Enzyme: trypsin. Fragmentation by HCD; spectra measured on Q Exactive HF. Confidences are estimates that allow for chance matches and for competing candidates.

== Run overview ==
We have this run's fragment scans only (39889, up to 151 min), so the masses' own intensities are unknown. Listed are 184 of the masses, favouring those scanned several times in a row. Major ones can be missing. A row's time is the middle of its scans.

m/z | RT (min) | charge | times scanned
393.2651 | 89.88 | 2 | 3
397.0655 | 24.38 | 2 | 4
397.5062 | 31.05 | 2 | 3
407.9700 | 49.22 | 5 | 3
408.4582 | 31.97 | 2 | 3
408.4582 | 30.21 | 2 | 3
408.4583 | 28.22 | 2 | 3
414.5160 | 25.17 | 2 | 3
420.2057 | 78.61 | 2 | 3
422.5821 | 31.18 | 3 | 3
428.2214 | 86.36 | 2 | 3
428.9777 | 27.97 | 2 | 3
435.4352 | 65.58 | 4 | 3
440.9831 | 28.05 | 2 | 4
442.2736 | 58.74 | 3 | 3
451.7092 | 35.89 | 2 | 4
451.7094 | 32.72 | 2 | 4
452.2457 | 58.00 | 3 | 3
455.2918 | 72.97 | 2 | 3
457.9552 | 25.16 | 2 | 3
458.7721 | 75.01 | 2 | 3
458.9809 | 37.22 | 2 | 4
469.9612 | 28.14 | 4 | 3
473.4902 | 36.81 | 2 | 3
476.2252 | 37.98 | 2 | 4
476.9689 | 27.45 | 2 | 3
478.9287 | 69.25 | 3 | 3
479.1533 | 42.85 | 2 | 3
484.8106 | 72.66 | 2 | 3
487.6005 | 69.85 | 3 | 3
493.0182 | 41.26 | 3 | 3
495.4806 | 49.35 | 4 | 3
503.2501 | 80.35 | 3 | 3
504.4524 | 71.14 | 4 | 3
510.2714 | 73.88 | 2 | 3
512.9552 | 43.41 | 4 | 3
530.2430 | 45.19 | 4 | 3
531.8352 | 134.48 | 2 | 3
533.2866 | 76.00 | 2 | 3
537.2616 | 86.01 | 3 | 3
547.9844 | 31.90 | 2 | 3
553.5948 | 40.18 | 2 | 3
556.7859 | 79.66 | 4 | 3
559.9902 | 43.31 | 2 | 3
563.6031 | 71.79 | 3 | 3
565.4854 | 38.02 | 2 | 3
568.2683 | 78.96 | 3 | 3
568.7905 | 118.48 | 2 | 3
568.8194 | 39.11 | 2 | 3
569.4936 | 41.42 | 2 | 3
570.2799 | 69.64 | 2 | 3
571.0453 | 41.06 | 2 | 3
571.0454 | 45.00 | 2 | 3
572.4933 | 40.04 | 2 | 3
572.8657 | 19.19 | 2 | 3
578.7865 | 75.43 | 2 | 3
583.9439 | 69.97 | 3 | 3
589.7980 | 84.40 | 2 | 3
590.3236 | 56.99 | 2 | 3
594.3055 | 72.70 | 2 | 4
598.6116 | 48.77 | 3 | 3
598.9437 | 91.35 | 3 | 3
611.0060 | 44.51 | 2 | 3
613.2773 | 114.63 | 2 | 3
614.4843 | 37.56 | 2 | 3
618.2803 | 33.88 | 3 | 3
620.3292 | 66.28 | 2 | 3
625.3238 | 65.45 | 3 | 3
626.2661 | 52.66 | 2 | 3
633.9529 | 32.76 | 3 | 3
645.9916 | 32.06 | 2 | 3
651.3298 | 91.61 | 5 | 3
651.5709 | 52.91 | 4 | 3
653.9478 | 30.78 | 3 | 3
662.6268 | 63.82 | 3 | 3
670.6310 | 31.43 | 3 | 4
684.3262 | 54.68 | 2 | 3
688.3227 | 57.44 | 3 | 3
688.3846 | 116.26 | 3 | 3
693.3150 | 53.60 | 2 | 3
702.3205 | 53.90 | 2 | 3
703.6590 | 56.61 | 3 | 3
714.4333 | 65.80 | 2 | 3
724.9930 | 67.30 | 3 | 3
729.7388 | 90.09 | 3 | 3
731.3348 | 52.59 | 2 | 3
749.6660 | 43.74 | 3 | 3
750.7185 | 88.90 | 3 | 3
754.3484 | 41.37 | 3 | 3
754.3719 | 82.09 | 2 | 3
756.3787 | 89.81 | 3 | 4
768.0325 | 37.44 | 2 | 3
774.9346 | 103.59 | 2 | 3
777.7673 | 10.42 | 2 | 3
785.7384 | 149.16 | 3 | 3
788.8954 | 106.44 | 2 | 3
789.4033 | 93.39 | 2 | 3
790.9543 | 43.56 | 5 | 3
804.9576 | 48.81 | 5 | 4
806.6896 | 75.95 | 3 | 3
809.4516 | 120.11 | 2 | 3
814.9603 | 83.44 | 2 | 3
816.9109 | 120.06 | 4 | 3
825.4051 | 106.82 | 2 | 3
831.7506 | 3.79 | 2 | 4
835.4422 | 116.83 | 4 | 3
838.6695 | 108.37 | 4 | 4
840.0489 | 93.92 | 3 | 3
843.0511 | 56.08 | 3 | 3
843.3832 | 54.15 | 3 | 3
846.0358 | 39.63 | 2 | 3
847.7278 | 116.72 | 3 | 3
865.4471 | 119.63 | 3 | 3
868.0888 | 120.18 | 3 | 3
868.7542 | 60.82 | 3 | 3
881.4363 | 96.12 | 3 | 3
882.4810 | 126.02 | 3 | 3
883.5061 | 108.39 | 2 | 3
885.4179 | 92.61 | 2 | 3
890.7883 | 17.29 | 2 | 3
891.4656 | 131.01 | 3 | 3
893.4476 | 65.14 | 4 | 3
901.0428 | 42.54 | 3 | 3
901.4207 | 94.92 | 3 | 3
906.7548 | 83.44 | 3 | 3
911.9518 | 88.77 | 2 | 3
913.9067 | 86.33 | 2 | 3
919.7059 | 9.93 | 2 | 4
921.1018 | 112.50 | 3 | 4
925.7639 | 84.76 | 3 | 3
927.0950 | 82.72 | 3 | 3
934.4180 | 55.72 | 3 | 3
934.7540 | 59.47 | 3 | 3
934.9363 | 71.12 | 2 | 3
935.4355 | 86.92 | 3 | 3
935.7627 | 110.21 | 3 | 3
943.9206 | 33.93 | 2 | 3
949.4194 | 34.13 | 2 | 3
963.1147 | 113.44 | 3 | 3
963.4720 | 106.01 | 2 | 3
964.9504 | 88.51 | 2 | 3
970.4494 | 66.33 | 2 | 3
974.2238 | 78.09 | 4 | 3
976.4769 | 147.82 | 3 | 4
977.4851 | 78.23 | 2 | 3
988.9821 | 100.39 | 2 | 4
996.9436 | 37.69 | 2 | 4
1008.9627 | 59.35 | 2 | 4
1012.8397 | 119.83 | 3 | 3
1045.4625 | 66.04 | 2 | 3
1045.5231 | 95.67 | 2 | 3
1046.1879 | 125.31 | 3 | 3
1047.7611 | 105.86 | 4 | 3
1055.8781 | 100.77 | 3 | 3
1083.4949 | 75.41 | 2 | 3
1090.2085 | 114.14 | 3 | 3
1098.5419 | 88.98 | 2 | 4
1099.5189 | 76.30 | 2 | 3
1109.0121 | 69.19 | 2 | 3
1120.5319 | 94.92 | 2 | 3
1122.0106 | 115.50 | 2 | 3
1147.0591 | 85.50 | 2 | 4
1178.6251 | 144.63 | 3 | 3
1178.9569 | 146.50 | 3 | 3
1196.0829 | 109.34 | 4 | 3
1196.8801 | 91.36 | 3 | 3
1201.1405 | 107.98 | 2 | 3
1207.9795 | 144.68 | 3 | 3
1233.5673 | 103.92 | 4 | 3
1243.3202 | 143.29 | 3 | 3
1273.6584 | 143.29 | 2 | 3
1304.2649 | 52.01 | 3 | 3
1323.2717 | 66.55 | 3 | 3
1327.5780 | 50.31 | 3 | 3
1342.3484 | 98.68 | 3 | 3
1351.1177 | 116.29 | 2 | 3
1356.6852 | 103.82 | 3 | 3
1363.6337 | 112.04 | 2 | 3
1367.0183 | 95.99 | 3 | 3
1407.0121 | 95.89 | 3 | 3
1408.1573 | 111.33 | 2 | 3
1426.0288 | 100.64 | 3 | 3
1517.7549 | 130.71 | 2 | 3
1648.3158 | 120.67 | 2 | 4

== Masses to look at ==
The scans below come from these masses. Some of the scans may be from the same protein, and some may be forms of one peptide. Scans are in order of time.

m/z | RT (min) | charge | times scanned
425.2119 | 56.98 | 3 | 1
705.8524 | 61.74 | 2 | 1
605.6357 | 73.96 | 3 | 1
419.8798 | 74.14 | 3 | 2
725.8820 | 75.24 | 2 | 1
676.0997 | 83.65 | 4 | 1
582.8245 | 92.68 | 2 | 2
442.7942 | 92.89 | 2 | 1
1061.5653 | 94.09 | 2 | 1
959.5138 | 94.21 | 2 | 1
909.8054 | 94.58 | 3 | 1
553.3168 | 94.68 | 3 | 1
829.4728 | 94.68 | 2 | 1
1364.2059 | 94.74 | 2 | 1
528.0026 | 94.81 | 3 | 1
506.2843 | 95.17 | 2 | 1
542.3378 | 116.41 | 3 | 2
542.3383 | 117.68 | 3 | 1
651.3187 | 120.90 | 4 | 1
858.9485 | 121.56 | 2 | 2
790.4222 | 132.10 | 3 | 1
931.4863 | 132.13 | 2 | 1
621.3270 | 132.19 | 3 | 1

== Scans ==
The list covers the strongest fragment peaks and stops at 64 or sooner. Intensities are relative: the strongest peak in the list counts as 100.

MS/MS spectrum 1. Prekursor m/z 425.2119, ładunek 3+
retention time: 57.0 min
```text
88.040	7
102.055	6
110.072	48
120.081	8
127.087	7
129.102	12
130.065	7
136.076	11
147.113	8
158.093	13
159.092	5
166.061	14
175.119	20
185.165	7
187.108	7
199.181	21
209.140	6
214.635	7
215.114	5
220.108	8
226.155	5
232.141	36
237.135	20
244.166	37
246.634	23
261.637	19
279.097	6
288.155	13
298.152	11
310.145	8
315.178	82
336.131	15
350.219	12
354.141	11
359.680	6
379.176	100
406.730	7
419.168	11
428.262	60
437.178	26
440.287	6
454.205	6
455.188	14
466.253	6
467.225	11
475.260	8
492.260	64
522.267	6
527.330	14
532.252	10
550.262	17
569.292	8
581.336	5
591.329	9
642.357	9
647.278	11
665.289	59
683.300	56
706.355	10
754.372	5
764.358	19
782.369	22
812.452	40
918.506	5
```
Rank 1: ESHTIDVLM[Oxidation]GR [confident, 99%]
Peaks accounted for: 88.040 [D immonium] | 102.055 [a1] | 110.072 [H immonium] | 158.093 [y1-NH3] | 175.119 [y1] | 214.635 [y4-CH4SO 2+] | 215.114 [y2-NH3] | 232.141 [y2] | 246.634 [y4 2+] | 315.178 [y3-CH4SO] | 336.131 [b3-H2O] | 354.141 [b3] | 379.176 [y3] | 428.262 [y4-CH4SO] | 437.178 [b4-H2O] | 455.188 [b4] | 467.225 [HTID internal] | 492.260 [y4] | 527.330 [y5-CH4SO] | 550.262 [b10 2+] | 591.329 [y5] | 642.357 [y6-CH4SO] | 665.289 [b6-H2O] | 683.300 [b6] | 706.355 [y6] | 754.372 [a7] | 764.358 [b7-H2O] | 782.369 [b7]

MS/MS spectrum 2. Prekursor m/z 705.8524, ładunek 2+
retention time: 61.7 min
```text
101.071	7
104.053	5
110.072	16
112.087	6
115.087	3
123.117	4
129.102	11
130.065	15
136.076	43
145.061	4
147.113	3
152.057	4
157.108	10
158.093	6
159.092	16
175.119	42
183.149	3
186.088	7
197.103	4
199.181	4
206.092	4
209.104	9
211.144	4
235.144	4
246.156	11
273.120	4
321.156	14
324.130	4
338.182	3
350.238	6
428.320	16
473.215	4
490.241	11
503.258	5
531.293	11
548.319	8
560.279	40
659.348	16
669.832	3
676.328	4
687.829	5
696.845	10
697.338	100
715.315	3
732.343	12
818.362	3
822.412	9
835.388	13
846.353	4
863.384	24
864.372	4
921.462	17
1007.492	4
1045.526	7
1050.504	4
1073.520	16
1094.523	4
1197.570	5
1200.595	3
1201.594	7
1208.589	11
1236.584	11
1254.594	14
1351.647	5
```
Rank 1: RGFEGGQMPLYR [confident, 99%]
Peaks accounted for: 101.071 [Q immonium] | 104.053 [M immonium] | 112.087 [R-NH3 immonium] | 136.076 [Y immonium] | 157.108 [y1-H2O] | 158.093 [y1-NH3] | 175.119 [y1] | 183.149 [PL-CO internal] | 186.088 [GQ internal] | 197.103 [b2-NH3] | 211.144 [PL internal] | 321.156 [y2-NH3] | 338.182 [y2] | 473.215 [b4-NH3] | 490.241 [b4] | 531.293 [y4-NH3] | 548.319 [y4] | 696.845 [prec-H2O 2+] | 697.338 [prec-NH3 2+] | 715.315 [b7-NH3] | 732.343 [b7] | 835.388 [a8] | 846.353 [b8-NH3] | 863.384 [b8] | 921.462 [y8] | 1045.526 [a10] | 1050.504 [y9] | 1073.520 [b10] | 1197.570 [y10] | 1208.589 [a11] | 1236.584 [b11] | 1254.594 [y11]

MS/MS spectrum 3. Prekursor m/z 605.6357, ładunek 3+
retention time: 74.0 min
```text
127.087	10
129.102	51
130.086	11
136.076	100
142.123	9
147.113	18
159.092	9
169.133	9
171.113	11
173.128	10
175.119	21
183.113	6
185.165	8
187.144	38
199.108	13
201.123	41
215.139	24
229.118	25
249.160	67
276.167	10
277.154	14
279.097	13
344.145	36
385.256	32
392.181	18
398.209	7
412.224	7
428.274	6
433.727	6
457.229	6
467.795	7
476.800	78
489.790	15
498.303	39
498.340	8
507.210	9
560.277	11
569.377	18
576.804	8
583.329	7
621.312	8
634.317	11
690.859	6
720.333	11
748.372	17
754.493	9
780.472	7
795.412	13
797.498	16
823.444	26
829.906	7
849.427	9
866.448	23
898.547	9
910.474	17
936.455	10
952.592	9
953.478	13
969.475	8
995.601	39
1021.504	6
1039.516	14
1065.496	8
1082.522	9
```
Rank 1: no reliable match

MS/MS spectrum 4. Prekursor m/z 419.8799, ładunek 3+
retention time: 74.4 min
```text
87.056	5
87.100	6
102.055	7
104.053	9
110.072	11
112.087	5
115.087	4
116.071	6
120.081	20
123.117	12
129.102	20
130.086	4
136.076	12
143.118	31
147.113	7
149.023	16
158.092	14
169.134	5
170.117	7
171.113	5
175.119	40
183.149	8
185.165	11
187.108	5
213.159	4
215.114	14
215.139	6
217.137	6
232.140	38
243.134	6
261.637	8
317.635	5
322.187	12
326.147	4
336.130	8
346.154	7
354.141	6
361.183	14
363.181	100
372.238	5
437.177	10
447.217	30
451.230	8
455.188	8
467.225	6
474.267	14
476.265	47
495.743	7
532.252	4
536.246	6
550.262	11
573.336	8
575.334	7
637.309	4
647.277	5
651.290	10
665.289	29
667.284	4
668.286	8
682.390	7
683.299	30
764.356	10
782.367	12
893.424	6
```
Against scan 1, this peptide measures about 16.00 Da lighter. Shared peaks include scan 1's b3, b4, b6, b7, y1 and y2. Moved by the same mass: scan 1's y3 to 363.181, y4 to 476.265, y5 to 575.334.
Rank 1: ESHTIDVLMGR [confident, 99%]
Peaks accounted for: 102.055 [a1] | 104.053 [M immonium] | 110.072 [H immonium] | 112.087 [R-NH3 immonium] | 158.092 [y1-NH3] | 175.119 [y1] | 185.165 [VL-CO internal] | 213.159 [VL internal] | 215.114 [y2-NH3] | 215.139 [TI internal] | 232.140 [y2] | 326.147 [a3] | 336.130 [b3-H2O] | 346.154 [y3-NH3] | 354.141 [b3] | 363.181 [y3] | 437.177 [b4-H2O] | 455.188 [b4] | 467.225 [HTID internal] | 476.265 [y4] | 550.262 [b5-H2O] | 575.334 [y5] | 665.289 [b6-H2O] | 683.299 [b6] | 764.356 [b7-H2O] | 782.367 [b7]
Apparently also in the isolation window: LEVHYHNPLVIEGR/4 at m/z 419.73, with 243.134 [b2] | 361.183 [y3] | 474.267 [y4] | 573.336 [y5] | 893.424 [b7]

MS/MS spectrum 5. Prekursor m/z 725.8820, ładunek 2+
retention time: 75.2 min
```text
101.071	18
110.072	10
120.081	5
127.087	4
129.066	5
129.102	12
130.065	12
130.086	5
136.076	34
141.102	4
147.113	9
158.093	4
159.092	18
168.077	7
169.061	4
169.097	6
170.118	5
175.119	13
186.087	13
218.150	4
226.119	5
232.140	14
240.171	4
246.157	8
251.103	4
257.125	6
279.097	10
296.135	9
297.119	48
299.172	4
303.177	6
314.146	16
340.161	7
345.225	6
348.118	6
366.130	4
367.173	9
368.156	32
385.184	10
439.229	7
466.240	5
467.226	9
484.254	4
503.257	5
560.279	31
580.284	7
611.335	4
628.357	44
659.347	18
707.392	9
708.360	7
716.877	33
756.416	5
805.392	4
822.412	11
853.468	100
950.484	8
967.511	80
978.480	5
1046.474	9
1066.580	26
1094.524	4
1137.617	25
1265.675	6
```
Rank 1: QGQAVNPQPWLGR [confident, 99%]
Peaks accounted for: 101.071 [a1] | 158.093 [a2] | 159.092 [W immonium] | 168.077 [b2-H2O] | 169.061 [b2-NH3] | 175.119 [y1] | 186.087 [b2] | 226.119 [PQ internal] | 232.140 [y2] | 257.125 [GQA internal] | 296.135 [b3-H2O] | 297.119 [b3-NH3] | 299.172 [QAV internal] | 314.146 [b3] | 340.161 [NPQ internal] | 345.225 [y3] | 367.173 [b4-H2O] | 368.156 [b4-NH3] | 385.184 [b4] | 439.229 [VNPQ internal] | 466.240 [b5-H2O] | 467.226 [b5-NH3] | 484.254 [b5] | 580.284 [b6-H2O] | 611.335 [y5-NH3] | 628.357 [y5] | 716.877 [prec-H2O 2+] | 756.416 [y6] | 805.392 [b8-H2O] | 853.468 [y7] | 950.484 [y8-NH3] | 967.511 [y8] | 1066.580 [y9] | 1137.617 [y10] | 1265.675 [y11]

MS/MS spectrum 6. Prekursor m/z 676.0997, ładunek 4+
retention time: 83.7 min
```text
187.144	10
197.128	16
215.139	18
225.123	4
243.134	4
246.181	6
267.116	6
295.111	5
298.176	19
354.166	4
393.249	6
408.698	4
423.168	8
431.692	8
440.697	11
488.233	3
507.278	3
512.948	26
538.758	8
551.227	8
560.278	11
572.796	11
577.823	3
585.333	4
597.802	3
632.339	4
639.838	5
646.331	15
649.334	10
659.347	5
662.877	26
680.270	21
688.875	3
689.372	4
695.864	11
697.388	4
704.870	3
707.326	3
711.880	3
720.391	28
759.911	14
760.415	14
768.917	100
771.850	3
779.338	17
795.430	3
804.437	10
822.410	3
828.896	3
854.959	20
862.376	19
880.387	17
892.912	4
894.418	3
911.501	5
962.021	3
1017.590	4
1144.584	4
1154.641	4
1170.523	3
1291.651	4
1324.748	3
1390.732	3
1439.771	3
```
Rank 1: M[Oxidation]FQQEVTITAPN[Deamidated]GLHTRPAAQFVK [confident, 99%]
Peaks accounted for: 187.144 [TI-CO internal] | 197.128 [y3 2+] | 215.139 [TI internal] | 246.181 [y2] | 267.116 [a2] | 295.111 [b2] | 393.249 [y3] | 423.168 [b3] | 512.948 [y14 3+] | 551.227 [b4] | 577.823 [y10 2+] | 662.877 [y12 2+] | 680.270 [b5] | 711.880 [y13-NH3 2+] | 720.391 [y13 2+] | 759.911 [y14-H2O 2+] | 760.415 [y21 3+] | 768.917 [y14 2+] | 779.338 [b6] | 795.430 [y15-H2O 2+] | 804.437 [y15 2+] | 854.959 [y16 2+] | 862.376 [b7-H2O] | 880.387 [b7] | 911.501 [y17 2+] | 962.021 [y18 2+] | 1017.590 [y9] | 1154.641 [y10] | 1324.748 [y12] | 1439.771 [y13]

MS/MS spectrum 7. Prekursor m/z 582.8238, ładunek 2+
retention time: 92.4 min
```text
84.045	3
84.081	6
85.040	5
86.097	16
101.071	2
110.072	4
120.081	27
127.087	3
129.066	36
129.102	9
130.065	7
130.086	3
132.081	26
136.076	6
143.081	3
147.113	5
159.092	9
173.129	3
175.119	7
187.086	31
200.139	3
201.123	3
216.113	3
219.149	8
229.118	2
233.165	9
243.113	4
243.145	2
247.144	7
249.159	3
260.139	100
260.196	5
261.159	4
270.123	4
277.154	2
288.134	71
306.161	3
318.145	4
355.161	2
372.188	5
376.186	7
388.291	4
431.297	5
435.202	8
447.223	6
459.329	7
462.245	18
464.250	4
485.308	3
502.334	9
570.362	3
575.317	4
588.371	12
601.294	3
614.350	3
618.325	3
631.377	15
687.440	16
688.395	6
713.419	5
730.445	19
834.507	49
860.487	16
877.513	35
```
Rank 1: TWFVEAK[Carbamyl]LK [fairly confident, 90%]
Peaks accounted for: 84.045 [E-H2O immonium] | 84.081 [K-NH3 immonium] | 86.097 [L/I immonium] | 120.081 [F immonium] | 129.102 [y1-H2O] | 130.086 [y1-NH3] | 147.113 [y1] | 159.092 [W immonium] | 201.123 [VE-CO internal] | 219.149 [FV-CO internal] | 229.118 [VE internal] | 243.145 [AK[Carbamyl] internal] | 247.144 [FV internal] | 260.139 [a2] | 260.196 [y2] | 270.123 [b2-H2O] | 288.134 [b2] | 372.188 [EAK[Carbamyl] internal] | 376.186 [FVE internal] | 431.297 [y3] | 435.202 [b3] | 447.223 [FVEA internal] | 485.308 [y4-NH3] | 502.334 [y4] | 614.350 [y5-NH3] | 631.377 [y5] | 713.419 [y6-NH3] | 730.445 [y6] | 860.487 [y7-NH3] | 877.513 [y7]

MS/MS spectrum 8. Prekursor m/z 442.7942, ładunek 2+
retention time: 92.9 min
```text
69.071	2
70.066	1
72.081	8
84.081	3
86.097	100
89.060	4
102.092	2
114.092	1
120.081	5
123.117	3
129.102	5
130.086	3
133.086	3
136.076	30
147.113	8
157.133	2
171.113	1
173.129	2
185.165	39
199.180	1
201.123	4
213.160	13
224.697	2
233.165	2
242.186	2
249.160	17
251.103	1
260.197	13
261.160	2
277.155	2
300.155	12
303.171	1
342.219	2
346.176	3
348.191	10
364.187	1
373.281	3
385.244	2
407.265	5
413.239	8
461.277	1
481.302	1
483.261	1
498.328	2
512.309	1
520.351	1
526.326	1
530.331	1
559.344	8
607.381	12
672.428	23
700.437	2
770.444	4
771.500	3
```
Rank 1: IVIGELLK [confident, 99%]
Peaks accounted for: 72.081 [V immonium] | 84.081 [K-NH3 immonium] | 86.097 [L/I immonium] | 129.102 [y1-H2O] | 130.086 [y1-NH3] | 147.113 [y1] | 171.113 [IG internal] | 185.165 [a2] | 213.160 [b2] | 242.186 [y2-H2O] | 260.197 [y2] | 300.155 [IGE internal] | 373.281 [y3] | 413.239 [IGEL internal] | 512.309 [b5] | 559.344 [y5] | 607.381 [b6-H2O] | 672.428 [y6] | 771.500 [y7]

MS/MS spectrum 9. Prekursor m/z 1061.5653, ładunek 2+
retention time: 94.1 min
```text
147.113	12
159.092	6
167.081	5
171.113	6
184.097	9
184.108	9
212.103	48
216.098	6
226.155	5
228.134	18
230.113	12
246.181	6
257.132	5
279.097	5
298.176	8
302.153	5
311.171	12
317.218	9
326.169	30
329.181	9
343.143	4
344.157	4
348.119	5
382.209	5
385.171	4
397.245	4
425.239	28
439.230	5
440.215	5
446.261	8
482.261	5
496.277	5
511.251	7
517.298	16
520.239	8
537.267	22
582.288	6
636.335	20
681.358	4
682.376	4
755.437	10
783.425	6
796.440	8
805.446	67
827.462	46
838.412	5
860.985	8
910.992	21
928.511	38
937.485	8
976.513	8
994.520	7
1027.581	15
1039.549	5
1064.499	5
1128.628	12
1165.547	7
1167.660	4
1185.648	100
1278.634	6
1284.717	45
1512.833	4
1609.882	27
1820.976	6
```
Rank 1: GLMPNPK[Succinyl]VGTVTPNVAEAVK [fairly confident, 90%]
Peaks accounted for: 147.113 [y1] | 171.113 [b2] | 184.108 [PN-CO internal] | 212.103 [PN internal] | 246.181 [y2] | 298.176 [VTP internal] | 302.153 [b3] | 311.171 [PNV internal] | 317.218 [y3] | 326.169 [PK[Succinyl] internal] | 343.143 [MPN internal] | 382.209 [PNVA internal] | 425.239 [PK[Succinyl]V internal] | 440.215 [NPK[Succinyl] internal] | 446.261 [y4] | 482.261 [PK[Succinyl]VG internal] | 511.251 [PNVAE internal] | 517.298 [y5] | 537.267 [PNPK[Succinyl] internal] | 582.288 [PNVAEA internal] | 636.335 [PNPK[Succinyl]V internal] | 682.376 [PK[Succinyl]VGTV internal] | 796.440 [y15-H2O 2+] | 805.446 [y15 2+] | 827.462 [y8] | 838.412 [b7] | 910.992 [y17 2+] | 928.511 [y9] | 937.485 [b8] | 976.513 [y18 2+] | 1027.581 [y10] | 1128.628 [y11] | 1185.648 [y12] | 1278.634 [b12-NH3] | 1284.717 [y13] | 1512.833 [y14] | 1609.882 [y15] | 1820.976 [y17]

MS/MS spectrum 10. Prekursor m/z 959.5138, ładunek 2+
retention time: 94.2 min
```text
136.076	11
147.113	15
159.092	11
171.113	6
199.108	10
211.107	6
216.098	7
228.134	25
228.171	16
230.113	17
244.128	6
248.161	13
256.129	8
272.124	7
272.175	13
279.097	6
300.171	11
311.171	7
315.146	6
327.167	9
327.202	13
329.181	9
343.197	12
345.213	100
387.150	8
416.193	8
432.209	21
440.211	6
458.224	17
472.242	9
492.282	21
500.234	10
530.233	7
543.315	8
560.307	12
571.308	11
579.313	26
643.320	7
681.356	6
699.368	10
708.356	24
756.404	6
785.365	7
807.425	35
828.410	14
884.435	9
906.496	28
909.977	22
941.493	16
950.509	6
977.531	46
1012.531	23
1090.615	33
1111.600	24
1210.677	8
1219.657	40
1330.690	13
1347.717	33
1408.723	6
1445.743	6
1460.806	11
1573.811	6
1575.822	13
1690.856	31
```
Rank 1: not identified

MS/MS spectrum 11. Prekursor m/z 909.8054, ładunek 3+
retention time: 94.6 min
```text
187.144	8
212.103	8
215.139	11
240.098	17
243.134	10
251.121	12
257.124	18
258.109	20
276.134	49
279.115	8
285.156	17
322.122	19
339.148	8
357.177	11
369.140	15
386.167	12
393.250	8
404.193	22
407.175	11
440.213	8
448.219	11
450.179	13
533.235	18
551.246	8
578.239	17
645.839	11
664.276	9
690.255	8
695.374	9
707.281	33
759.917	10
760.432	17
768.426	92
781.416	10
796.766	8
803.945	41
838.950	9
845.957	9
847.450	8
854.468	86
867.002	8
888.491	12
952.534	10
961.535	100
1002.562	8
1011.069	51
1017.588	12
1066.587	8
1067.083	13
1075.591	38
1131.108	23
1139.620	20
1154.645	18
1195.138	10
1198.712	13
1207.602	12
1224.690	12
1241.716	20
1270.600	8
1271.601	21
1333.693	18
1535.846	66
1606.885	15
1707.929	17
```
Relative to scan 6, this peptide measures about 26.02 Da heavier. Shared peaks include scan 6's y3, y9 and y10.
Rank 1: [Carbamyl]-MFQQEVTITAPNGLHTRPAAQFVK [leaning, 75%]
Peaks accounted for: 187.144 [TI-CO internal] | 212.103 [PN internal] | 215.139 [TI internal] | 240.098 [QE-H2O internal] | 257.124 [QQ internal] | 258.109 [QE internal] | 276.134 [FQ internal] | 285.156 [NGL internal] | 322.122 [b2] | 357.177 [QEV internal] | 386.167 [QQE internal] | 393.250 [y3] | 404.193 [FQQ internal] | 450.179 [b3] | 533.235 [FQQE internal] | 578.239 [b4] | 690.255 [b5-NH3] | 707.281 [b5] | 759.917 [y14-NH3 2+] | 760.432 [y7] | 768.426 [y14 2+] | 803.945 [y15 2+] | 845.957 [y16-NH3 2+] | 854.468 [y16 2+] | 952.534 [y18-H2O 2+] | 961.535 [y18 2+] | 1002.562 [y19-NH3 2+] | 1011.069 [y19 2+] | 1017.588 [y9] | 1066.587 [y20-H2O 2+] | 1067.083 [y20-NH3 2+] | 1075.591 [y20 2+] | 1131.108 [y21-NH3 2+] | 1139.620 [y21 2+] | 1154.645 [y10] | 1195.138 [y22-NH3 2+] | 1271.601 [b11-H2O] | 1535.846 [y14] | 1606.885 [y15] | 1707.929 [y16]

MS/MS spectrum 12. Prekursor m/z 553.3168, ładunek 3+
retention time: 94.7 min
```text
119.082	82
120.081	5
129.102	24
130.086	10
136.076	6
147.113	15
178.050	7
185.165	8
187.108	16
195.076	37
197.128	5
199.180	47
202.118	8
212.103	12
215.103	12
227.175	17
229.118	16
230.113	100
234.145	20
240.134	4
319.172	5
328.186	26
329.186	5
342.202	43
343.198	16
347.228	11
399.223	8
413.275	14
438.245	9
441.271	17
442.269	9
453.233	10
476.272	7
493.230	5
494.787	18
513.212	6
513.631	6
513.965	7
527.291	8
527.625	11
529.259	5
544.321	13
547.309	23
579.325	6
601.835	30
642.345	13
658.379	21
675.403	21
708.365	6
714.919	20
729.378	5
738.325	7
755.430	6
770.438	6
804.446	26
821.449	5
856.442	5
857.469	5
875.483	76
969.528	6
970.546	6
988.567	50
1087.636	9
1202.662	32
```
Rank 1: no reliable match

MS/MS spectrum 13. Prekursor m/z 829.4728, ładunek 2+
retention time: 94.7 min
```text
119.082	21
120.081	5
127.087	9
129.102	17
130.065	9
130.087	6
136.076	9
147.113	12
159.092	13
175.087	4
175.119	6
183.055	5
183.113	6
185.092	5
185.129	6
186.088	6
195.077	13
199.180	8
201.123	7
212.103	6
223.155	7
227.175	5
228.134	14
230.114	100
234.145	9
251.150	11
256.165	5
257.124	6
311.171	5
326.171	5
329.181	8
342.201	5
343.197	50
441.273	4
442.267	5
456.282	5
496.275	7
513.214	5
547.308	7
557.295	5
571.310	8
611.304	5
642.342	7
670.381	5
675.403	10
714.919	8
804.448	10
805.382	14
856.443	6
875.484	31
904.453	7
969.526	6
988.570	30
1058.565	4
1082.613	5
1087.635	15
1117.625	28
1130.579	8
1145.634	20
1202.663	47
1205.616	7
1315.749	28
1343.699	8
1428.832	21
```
Rank 1: not identified

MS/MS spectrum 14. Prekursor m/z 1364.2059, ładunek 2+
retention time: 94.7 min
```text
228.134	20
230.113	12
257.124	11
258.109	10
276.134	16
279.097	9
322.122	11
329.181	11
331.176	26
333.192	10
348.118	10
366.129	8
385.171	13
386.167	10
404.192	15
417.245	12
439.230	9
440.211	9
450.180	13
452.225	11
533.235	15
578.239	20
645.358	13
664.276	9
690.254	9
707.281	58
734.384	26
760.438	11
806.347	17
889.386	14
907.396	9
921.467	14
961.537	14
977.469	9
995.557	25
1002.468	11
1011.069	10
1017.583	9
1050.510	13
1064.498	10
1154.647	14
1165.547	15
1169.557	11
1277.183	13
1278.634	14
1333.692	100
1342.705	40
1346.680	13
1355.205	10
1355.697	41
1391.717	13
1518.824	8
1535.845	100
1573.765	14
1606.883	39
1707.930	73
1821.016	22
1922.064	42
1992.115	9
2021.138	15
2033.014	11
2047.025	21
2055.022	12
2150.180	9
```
Rank 1: [Carbamyl]-MFQQEVTITAPNGLHTRPAAQFVK [fairly confident, 90%]
Peaks accounted for: 230.113 [QE-CO internal] | 257.124 [QQ internal] | 258.109 [QE internal] | 276.134 [FQ internal] | 322.122 [b2] | 386.167 [QQE internal] | 404.192 [FQQ internal] | 450.180 [b3] | 533.235 [FQQE internal] | 578.239 [b4] | 690.254 [b5-NH3] | 707.281 [b5] | 760.438 [y7] | 806.347 [b6] | 889.386 [b7-H2O] | 907.396 [b7] | 961.537 [y18 2+] | 1002.468 [b8-H2O] | 1011.069 [y19 2+] | 1017.583 [y9] | 1154.647 [y10] | 1277.183 [y23 2+] | 1355.205 [prec-H2O 2+] | 1355.697 [prec-NH3 2+] | 1518.824 [y14-NH3] | 1535.845 [y14] | 1573.765 [b14] | 1606.883 [y15] | 1707.930 [y16] | 1821.016 [y17] | 1922.064 [y18] | 2021.138 [y19] | 2047.025 [b18-H2O] | 2150.180 [y20]

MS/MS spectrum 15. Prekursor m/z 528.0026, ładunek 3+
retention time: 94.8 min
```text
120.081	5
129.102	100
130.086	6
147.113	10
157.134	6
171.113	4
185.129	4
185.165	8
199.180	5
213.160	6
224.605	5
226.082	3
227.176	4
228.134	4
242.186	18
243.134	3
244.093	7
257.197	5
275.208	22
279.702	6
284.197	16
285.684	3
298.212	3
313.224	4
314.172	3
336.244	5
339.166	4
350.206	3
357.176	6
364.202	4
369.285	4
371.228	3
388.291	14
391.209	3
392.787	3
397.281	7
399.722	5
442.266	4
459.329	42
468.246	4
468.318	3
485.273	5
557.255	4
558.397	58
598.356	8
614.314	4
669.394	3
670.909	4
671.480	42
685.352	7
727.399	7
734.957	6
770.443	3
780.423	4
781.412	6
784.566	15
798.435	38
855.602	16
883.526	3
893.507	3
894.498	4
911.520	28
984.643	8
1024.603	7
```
Rank 1: LKENLEALLVALKK [confident, 99%]
Peaks accounted for: 129.102 [y1-H2O] | 130.086 [y1-NH3] | 147.113 [y1] | 157.134 [AL-CO internal] | 171.113 [VA internal] | 185.129 [AL internal] | 185.165 [LV-CO internal] | 199.180 [LL-CO internal] | 213.160 [LV internal] | 226.082 [EN-H2O internal] | 227.176 [LL internal] | 228.134 [NL internal] | 242.186 [b2] | 243.134 [LE internal] | 244.093 [EN internal] | 257.197 [y2-H2O] | 275.208 [y2] | 279.702 [y5 2+] | 284.197 [LVA internal] | 298.212 [ALL internal] | 313.224 [ALK internal] | 314.172 [LEA internal] | 336.244 [y6 2+] | 339.166 [ENL-H2O internal] | 357.176 [ENL internal] | 364.202 [b6 2+] | 371.228 [b3] | 388.291 [y3] | 391.209 [b7-NH3 2+] | 392.787 [y7 2+] | 397.281 [ALLV internal] | 399.722 [b7 2+] | 459.329 [y4] | 468.246 [b4-NH3] | 485.273 [b4] | 558.397 [y5] | 598.356 [b5] | 670.909 [y12 2+] | 671.480 [y6] | 727.399 [b6] | 734.957 [y13 2+] | 770.443 [a7] | 780.423 [b7-H2O] | 781.412 [b7-NH3] | 784.566 [y7] | 798.435 [b7] | 855.602 [y8] | 883.526 [a8] | 893.507 [b8-H2O] | 894.498 [b8-NH3] | 911.520 [b8] | 984.643 [y9] | 1024.603 [b9]

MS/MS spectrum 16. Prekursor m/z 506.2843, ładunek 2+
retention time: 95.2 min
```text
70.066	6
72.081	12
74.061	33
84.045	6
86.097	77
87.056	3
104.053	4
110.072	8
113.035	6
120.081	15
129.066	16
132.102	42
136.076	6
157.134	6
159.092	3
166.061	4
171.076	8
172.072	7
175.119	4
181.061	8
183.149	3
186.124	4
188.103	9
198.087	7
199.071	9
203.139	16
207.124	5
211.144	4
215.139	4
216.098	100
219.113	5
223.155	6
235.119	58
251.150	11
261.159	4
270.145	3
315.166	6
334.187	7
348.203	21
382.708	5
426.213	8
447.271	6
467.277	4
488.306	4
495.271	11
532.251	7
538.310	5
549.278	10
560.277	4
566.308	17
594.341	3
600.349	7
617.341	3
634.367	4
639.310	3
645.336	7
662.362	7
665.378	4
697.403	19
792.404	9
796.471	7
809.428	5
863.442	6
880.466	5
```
Rank 1: TNVPHIFAI [confident, 99%]
Peaks accounted for: 70.066 [P immonium] | 72.081 [V immonium] | 74.061 [a1] | 86.097 [L/I immonium] | 87.056 [N immonium] | 110.072 [H immonium] | 120.081 [F immonium] | 132.102 [y1] | 188.103 [a2] | 198.087 [b2-H2O] | 199.071 [b2-NH3] | 203.139 [y2] | 207.124 [PH-CO internal] | 216.098 [b2] | 219.113 [FA internal] | 223.155 [HI-CO internal] | 235.119 [PH internal] | 251.150 [HI internal] | 261.159 [IF internal] | 315.166 [b3] | 334.187 [VPH internal] | 348.203 [PHI internal] | 447.271 [VPHI internal] | 495.271 [PHIF internal] | 532.251 [b5-NH3] | 549.278 [b5] | 566.308 [PHIFA internal] | 600.349 [y5] | 634.367 [a6] | 645.336 [b6-NH3] | 662.362 [b6] | 697.403 [y6] | 792.404 [b7-NH3] | 796.471 [y7] | 809.428 [b7] | 863.442 [b8-NH3] | 880.466 [b8]

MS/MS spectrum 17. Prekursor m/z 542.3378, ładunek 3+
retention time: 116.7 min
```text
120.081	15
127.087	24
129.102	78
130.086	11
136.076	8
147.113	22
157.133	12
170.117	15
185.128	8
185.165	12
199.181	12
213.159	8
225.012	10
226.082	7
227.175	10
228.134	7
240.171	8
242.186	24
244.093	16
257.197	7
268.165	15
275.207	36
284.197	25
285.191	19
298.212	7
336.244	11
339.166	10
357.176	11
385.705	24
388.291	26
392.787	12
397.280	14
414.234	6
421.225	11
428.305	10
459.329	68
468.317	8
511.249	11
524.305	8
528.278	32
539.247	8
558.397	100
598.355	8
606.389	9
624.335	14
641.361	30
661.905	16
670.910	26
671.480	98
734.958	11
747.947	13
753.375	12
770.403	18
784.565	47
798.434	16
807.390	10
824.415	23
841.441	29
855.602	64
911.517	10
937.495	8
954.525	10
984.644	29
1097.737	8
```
Compared with scan 15, this peptide measures about 43.01 Da heavier. Recurring here: that scan's y6, y6 2+, y7, y7 2+, y8, y9, y12 2+ and y13 2+. Moved by the same mass: that scan's b2 to 285.191, b3 to 414.234, b4 to 528.278, b5 to 641.361, b6 to 770.403.
Rank 1: [Carbamyl]-LKENLEALLVALKK [fairly confident, 85%]
Peaks accounted for: 129.102 [a1] | 130.086 [y1-NH3] | 147.113 [y1] | 157.133 [AL-CO internal] | 185.128 [AL internal] | 185.165 [LV-CO internal] | 199.181 [LL-CO internal] | 213.159 [LV internal] | 226.082 [EN-H2O internal] | 227.175 [LL internal] | 228.134 [NL internal] | 242.186 [LK internal] | 244.093 [EN internal] | 257.197 [a2] | 268.165 [b2-NH3] | 275.207 [y2] | 284.197 [LVA internal] | 285.191 [b2] | 298.212 [ALL internal] | 336.244 [y6 2+] | 339.166 [ENL-H2O internal] | 357.176 [ENL internal] | 385.705 [b6 2+] | 388.291 [y3] | 392.787 [y7 2+] | 397.280 [ALLV internal] | 414.234 [b3] | 421.225 [b7 2+] | 428.305 [y8 2+] | 459.329 [y4] | 511.249 [b4-NH3] | 528.278 [b4] | 558.397 [y5] | 606.389 [y11 2+] | 624.335 [b5-NH3] | 641.361 [b5] | 661.905 [y12-H2O 2+] | 670.910 [y12 2+] | 671.480 [y6] | 734.958 [y13 2+] | 753.375 [b6-NH3] | 770.403 [b6] | 784.565 [y7] | 824.415 [b7-NH3] | 841.441 [b7] | 855.602 [y8] | 937.495 [b8-NH3] | 954.525 [b8] | 984.644 [y9] | 1097.737 [y10]

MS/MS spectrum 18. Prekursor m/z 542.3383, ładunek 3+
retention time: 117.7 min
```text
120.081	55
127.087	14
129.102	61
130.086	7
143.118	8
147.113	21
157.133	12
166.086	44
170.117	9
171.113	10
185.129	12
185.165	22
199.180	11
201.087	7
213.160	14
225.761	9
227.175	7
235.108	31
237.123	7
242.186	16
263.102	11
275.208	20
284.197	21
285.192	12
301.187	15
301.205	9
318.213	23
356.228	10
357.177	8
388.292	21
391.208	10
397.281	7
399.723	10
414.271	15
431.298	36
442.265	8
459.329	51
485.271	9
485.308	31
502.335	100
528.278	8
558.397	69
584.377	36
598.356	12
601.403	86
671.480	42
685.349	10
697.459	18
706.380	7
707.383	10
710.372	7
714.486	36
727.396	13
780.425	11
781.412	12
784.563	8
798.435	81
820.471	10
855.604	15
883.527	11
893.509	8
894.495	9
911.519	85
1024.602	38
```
Compared with scan 15, the neutral mass is about 43.01 Da heavier. Shared peaks include that scan's b4, b5, b6, b7, b7 2+, b8, b9 and y1. Shifted by that mass, divided by the ion's charge: scan 15's y2 to 318.213, y3 to 431.298, y4 to 502.335, y5 to 601.403, y5 2+ to 301.205.
Rank 1: LKENLEALLVALK[Carbamyl]K [fairly confident, 90%]
Peaks accounted for: 129.102 [y1-H2O] | 130.086 [y1-NH3] | 143.118 [VA-CO internal] | 147.113 [y1] | 157.133 [AL-CO internal] | 171.113 [VA internal] | 185.129 [AL internal] | 185.165 [LV-CO internal] | 199.180 [LL-CO internal] | 201.087 [EA internal] | 213.160 [LV internal] | 227.175 [LL internal] | 242.186 [b2] | 284.197 [LVA internal] | 285.192 [LK[Carbamyl] internal] | 301.187 [y2-NH3] | 301.205 [y5 2+] | 318.213 [y2] | 356.228 [ALK[Carbamyl] internal] | 357.177 [ENL internal] | 391.208 [b7-NH3 2+] | 397.281 [ALLV internal] | 399.723 [b7 2+] | 414.271 [y3-NH3] | 431.298 [y3] | 485.271 [b4] | 485.308 [y4-NH3] | 502.335 [y4] | 584.377 [y5-NH3] | 598.356 [b5] | 601.403 [y5] | 697.459 [y6-NH3] | 710.372 [b6-NH3] | 714.486 [y6] | 727.396 [b6] | 780.425 [b7-H2O] | 781.412 [b7-NH3] | 798.435 [b7] | 883.527 [a8] | 893.509 [b8-H2O] | 894.495 [b8-NH3] | 911.519 [b8] | 1024.602 [b9]

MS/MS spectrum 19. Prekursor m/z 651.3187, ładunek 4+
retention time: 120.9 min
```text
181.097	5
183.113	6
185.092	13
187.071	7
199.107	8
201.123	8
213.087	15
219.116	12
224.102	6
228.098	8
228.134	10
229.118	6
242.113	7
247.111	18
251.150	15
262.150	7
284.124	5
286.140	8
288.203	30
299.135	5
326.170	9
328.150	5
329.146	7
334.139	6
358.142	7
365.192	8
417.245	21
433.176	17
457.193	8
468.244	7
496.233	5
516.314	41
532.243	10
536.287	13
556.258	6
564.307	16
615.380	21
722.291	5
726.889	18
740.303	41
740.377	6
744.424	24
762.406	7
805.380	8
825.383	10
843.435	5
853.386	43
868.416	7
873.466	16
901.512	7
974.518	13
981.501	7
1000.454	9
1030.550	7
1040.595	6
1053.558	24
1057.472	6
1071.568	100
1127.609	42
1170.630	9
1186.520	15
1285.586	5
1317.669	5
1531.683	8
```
Rank 1: LHNMEELFGEVMVPTEEVVEIR at M+2 [leaning, 70%] / LHN[Deamidated]MEELFGEVMVPTEEVVEIR at M+1 [doubtful, 20%]
Peaks accounted for (best match): 181.097 [PT-H2O internal] | 187.071 [GE internal] | 199.107 [PT internal] | 201.123 [EV-CO internal] | 229.118 [EV internal] | 251.150 [b2] | 286.140 [GEV internal] | 288.203 [y2] | 328.150 [PTE internal] | 334.139 [FGE internal] | 365.192 [b3] | 417.245 [y3] | 457.193 [PTEE internal] | 496.233 [b4] | 516.314 [y4] | 536.287 [y9 2+] | 556.258 [PTEEV internal] | 615.380 [y5] | 744.424 [y6] | 873.466 [y7] | 974.518 [y8] | 1053.558 [y9-H2O] | 1071.568 [y9] | 1170.630 [y10]

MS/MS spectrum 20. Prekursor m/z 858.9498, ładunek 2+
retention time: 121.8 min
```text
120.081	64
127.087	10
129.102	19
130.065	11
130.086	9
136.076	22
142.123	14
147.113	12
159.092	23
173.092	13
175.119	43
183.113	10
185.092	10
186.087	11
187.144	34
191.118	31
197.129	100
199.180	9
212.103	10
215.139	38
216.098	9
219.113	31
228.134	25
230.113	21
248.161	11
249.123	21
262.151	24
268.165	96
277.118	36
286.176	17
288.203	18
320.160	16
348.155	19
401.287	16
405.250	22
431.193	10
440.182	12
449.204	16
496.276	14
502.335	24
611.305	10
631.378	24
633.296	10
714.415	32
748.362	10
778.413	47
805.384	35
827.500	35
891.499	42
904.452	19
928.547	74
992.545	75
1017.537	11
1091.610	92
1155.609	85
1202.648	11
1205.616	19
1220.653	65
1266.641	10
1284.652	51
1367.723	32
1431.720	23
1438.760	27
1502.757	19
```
Rank 1: LTAFEYTIM[Oxidation]ETLIR [confident, 99%]
Peaks accounted for: 120.081 [F immonium] | 136.076 [Y immonium] | 173.092 [TA internal] | 175.119 [y1] | 187.144 [a2] | 191.118 [AF-CO internal] | 197.129 [b2-H2O] | 215.139 [b2] | 219.113 [AF internal] | 249.123 [FE-CO internal] | 268.165 [b3-H2O] | 277.118 [FE internal] | 286.176 [b3] | 288.203 [y2] | 320.160 [TAF internal] | 348.155 [AFE internal] | 401.287 [y3] | 440.182 [FEY internal] | 449.204 [TAFE internal] | 502.335 [y4] | 631.378 [y5] | 714.415 [y6-CH4SO] | 778.413 [y6] | 827.500 [y7-CH4SO] | 891.499 [y7] | 928.547 [y8-CH4SO] | 992.545 [y8] | 1091.610 [y9-CH4SO] | 1155.609 [y9] | 1220.653 [y10-CH4SO] | 1266.641 [y10-H2O] | 1284.652 [y10] | 1367.723 [y11-CH4SO] | 1431.720 [y11] | 1438.760 [y12-CH4SO] | 1502.757 [y12]

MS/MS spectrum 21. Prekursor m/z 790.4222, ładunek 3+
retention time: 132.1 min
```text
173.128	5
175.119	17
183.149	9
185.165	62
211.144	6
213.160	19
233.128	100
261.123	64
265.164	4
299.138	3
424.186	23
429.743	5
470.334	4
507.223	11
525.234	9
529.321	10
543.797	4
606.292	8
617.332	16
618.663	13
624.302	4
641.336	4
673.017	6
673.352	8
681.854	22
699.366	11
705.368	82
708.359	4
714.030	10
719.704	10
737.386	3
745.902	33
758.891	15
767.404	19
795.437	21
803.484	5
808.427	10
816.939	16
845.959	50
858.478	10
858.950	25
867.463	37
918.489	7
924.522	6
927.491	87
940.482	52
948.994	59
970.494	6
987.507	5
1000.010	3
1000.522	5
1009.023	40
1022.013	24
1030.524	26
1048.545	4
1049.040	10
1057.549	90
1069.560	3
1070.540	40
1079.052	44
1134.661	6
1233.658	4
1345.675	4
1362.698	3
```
Rank 1: LVPYYTVK[Carbamyl]EFVESLETPRR [fairly confident, 85%]
Peaks accounted for: 175.119 [y1] | 185.165 [a2] | 213.160 [b2] | 233.128 [PY-CO internal] | 261.123 [PY internal] | 265.164 [y4 2+] | 424.186 [PYY internal] | 429.743 [y7 2+] | 525.234 [PYYT internal] | 529.321 [y4] | 543.797 [y9 2+] | 617.332 [y10 2+] | 624.302 [PYYTV internal] | 641.336 [y5-NH3] | 681.854 [y11 2+] | 719.704 [y17 3+] | 737.386 [b6] | 758.891 [y12-NH3 2+] | 767.404 [y12 2+] | 808.427 [y13-NH3 2+] | 816.939 [y13 2+] | 858.478 [y7] | 858.950 [y14-NH3 2+] | 867.463 [y14 2+] | 940.482 [y15-NH3 2+] | 948.994 [y15 2+] | 970.494 [y8-NH3] | 1022.013 [y16-NH3 2+] | 1030.524 [y16 2+] | 1069.560 [y9-NH3] | 1070.540 [y17-NH3 2+] | 1079.052 [y17 2+] | 1233.658 [y10] | 1345.675 [y11-NH3] | 1362.698 [y11]

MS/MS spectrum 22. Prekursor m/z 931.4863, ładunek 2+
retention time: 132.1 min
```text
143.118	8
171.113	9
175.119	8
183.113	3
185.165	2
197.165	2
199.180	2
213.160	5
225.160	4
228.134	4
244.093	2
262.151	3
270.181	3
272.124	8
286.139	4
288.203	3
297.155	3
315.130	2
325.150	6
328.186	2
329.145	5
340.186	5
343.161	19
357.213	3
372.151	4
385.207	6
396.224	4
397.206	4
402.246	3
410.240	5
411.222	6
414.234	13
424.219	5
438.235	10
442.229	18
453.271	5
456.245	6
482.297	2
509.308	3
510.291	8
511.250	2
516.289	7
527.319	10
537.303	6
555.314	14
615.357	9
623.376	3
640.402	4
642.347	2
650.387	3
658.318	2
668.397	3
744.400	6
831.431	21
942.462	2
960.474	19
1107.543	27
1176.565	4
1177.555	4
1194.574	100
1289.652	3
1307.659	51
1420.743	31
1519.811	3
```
Rank 1: GLGDVLISFESEVNNIR [confident, 99%]
Peaks accounted for: 143.118 [a2] | 171.113 [b2] | 175.119 [y1] | 185.165 [VL-CO internal] | 213.160 [VL internal] | 228.134 [b3] | 272.124 [GDV internal] | 286.139 [LGD internal] | 288.203 [y2] | 325.150 [b4-H2O] | 328.186 [DVL internal] | 343.161 [b4] | 385.207 [LGDV internal] | 402.246 [y3] | 414.234 [a5] | 424.219 [b5-H2O] | 442.229 [b5] | 516.289 [y4] | 527.319 [a6] | 537.303 [b6-H2O] | 555.314 [b6] | 615.357 [y5] | 640.402 [a7] | 650.387 [b7-H2O] | 668.397 [b7] | 744.400 [y6] | 831.431 [y7] | 942.462 [y8-H2O] | 960.474 [y8] | 1107.543 [y9] | 1176.565 [y10-H2O] | 1177.555 [y10-NH3] | 1194.574 [y10] | 1289.652 [y11-H2O] | 1307.659 [y11] | 1420.743 [y12] | 1519.811 [y13]

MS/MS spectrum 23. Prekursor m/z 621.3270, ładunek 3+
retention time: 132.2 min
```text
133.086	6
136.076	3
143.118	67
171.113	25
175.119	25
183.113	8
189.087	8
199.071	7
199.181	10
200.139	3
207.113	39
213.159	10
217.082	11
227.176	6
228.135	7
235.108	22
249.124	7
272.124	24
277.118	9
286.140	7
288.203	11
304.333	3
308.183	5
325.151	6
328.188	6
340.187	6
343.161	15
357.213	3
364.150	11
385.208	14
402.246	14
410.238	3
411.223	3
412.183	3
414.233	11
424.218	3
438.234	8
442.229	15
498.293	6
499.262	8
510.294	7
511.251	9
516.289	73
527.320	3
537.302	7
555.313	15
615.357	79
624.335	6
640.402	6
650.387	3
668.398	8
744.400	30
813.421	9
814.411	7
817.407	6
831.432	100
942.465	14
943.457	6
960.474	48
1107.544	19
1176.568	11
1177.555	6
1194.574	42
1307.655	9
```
Same neutral mass as scan 22, at another charge and at about the same time. Recurring here: scan 22's y4, y5, y6, y7, y8, y9, y10 and y11.
Rank 1: GLGDVLISFESEVNNIR [confident, 99%]
Peaks accounted for: 143.118 [a2] | 171.113 [b2] | 175.119 [y1] | 189.087 [ES-CO internal] | 199.071 [ES-H2O internal] | 199.181 [LI-CO internal] | 200.139 [a3] | 207.113 [SF-CO internal] | 213.159 [VL internal] | 217.082 [ES internal] | 227.176 [LI internal] | 228.135 [b3] | 235.108 [SF internal] | 249.124 [FE-CO internal] | 272.124 [GDV internal] | 277.118 [FE internal] | 286.140 [LGD internal] | 288.203 [y2] | 308.183 [y5 2+] | 325.151 [b4-H2O] | 328.188 [DVL internal] | 343.161 [b4] | 364.150 [SFE internal] | 385.208 [LGDV internal] | 402.246 [y3] | 414.233 [a5] | 424.218 [b5-H2O] | 442.229 [b5] | 499.262 [y4-NH3] | 516.289 [y4] | 527.320 [a6] | 537.302 [b6-H2O] | 555.313 [b6] | 615.357 [y5] | 640.402 [a7] | 650.387 [b7-H2O] | 668.398 [b7] | 744.400 [y6] | 813.421 [y7-H2O] | 814.411 [y7-NH3] | 831.432 [y7] | 942.465 [y8-H2O] | 943.457 [y8-NH3] | 960.474 [y8] | 1107.544 [y9] | 1176.568 [y10-H2O] | 1177.555 [y10-NH3] | 1194.574 [y10] | 1307.655 [y11]

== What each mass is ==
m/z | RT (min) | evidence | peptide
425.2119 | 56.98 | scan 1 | ESHTIDVLM[Oxidation]GR
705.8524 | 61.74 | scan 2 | RGFEGGQMPLYR
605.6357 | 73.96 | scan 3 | unassigned
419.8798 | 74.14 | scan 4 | ESHTIDVLMGR
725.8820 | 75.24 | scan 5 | QGQAVNPQPWLGR
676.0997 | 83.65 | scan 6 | M[Oxidation]FQQEVTITAPN[Deamidated]GLHTRPAAQFVK
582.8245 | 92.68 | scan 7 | TWFVEAK[Carbamyl]LK
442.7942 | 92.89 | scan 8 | IVIGELLK
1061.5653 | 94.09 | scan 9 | GLMPNPK[Succinyl]VGTVTPNVAEAVK
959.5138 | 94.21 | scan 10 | unassigned
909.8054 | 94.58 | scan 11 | [Carbamyl]-MFQQEVTITAPNGLHTRPAAQFVK (uncertain)
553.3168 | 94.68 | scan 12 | unassigned
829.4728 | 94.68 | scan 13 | unassigned
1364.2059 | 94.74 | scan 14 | [Carbamyl]-MFQQEVTITAPNGLHTRPAAQFVK
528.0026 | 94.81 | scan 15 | LKENLEALLVALKK
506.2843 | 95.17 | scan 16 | TNVPHIFAI
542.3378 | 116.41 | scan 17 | [Carbamyl]-LKENLEALLVALKK
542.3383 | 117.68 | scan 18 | LKENLEALLVALK[Carbamyl]K
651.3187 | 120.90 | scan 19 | LHNMEELFGEVMVPTEEVVEIR at M+2 (uncertain)
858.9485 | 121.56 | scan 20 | LTAFEYTIM[Oxidation]ETLIR
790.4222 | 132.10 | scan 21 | LVPYYTVK[Carbamyl]EFVESLETPRR
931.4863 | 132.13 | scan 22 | GLGDVLISFESEVNNIR
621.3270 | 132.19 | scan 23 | GLGDVLISFESEVNNIR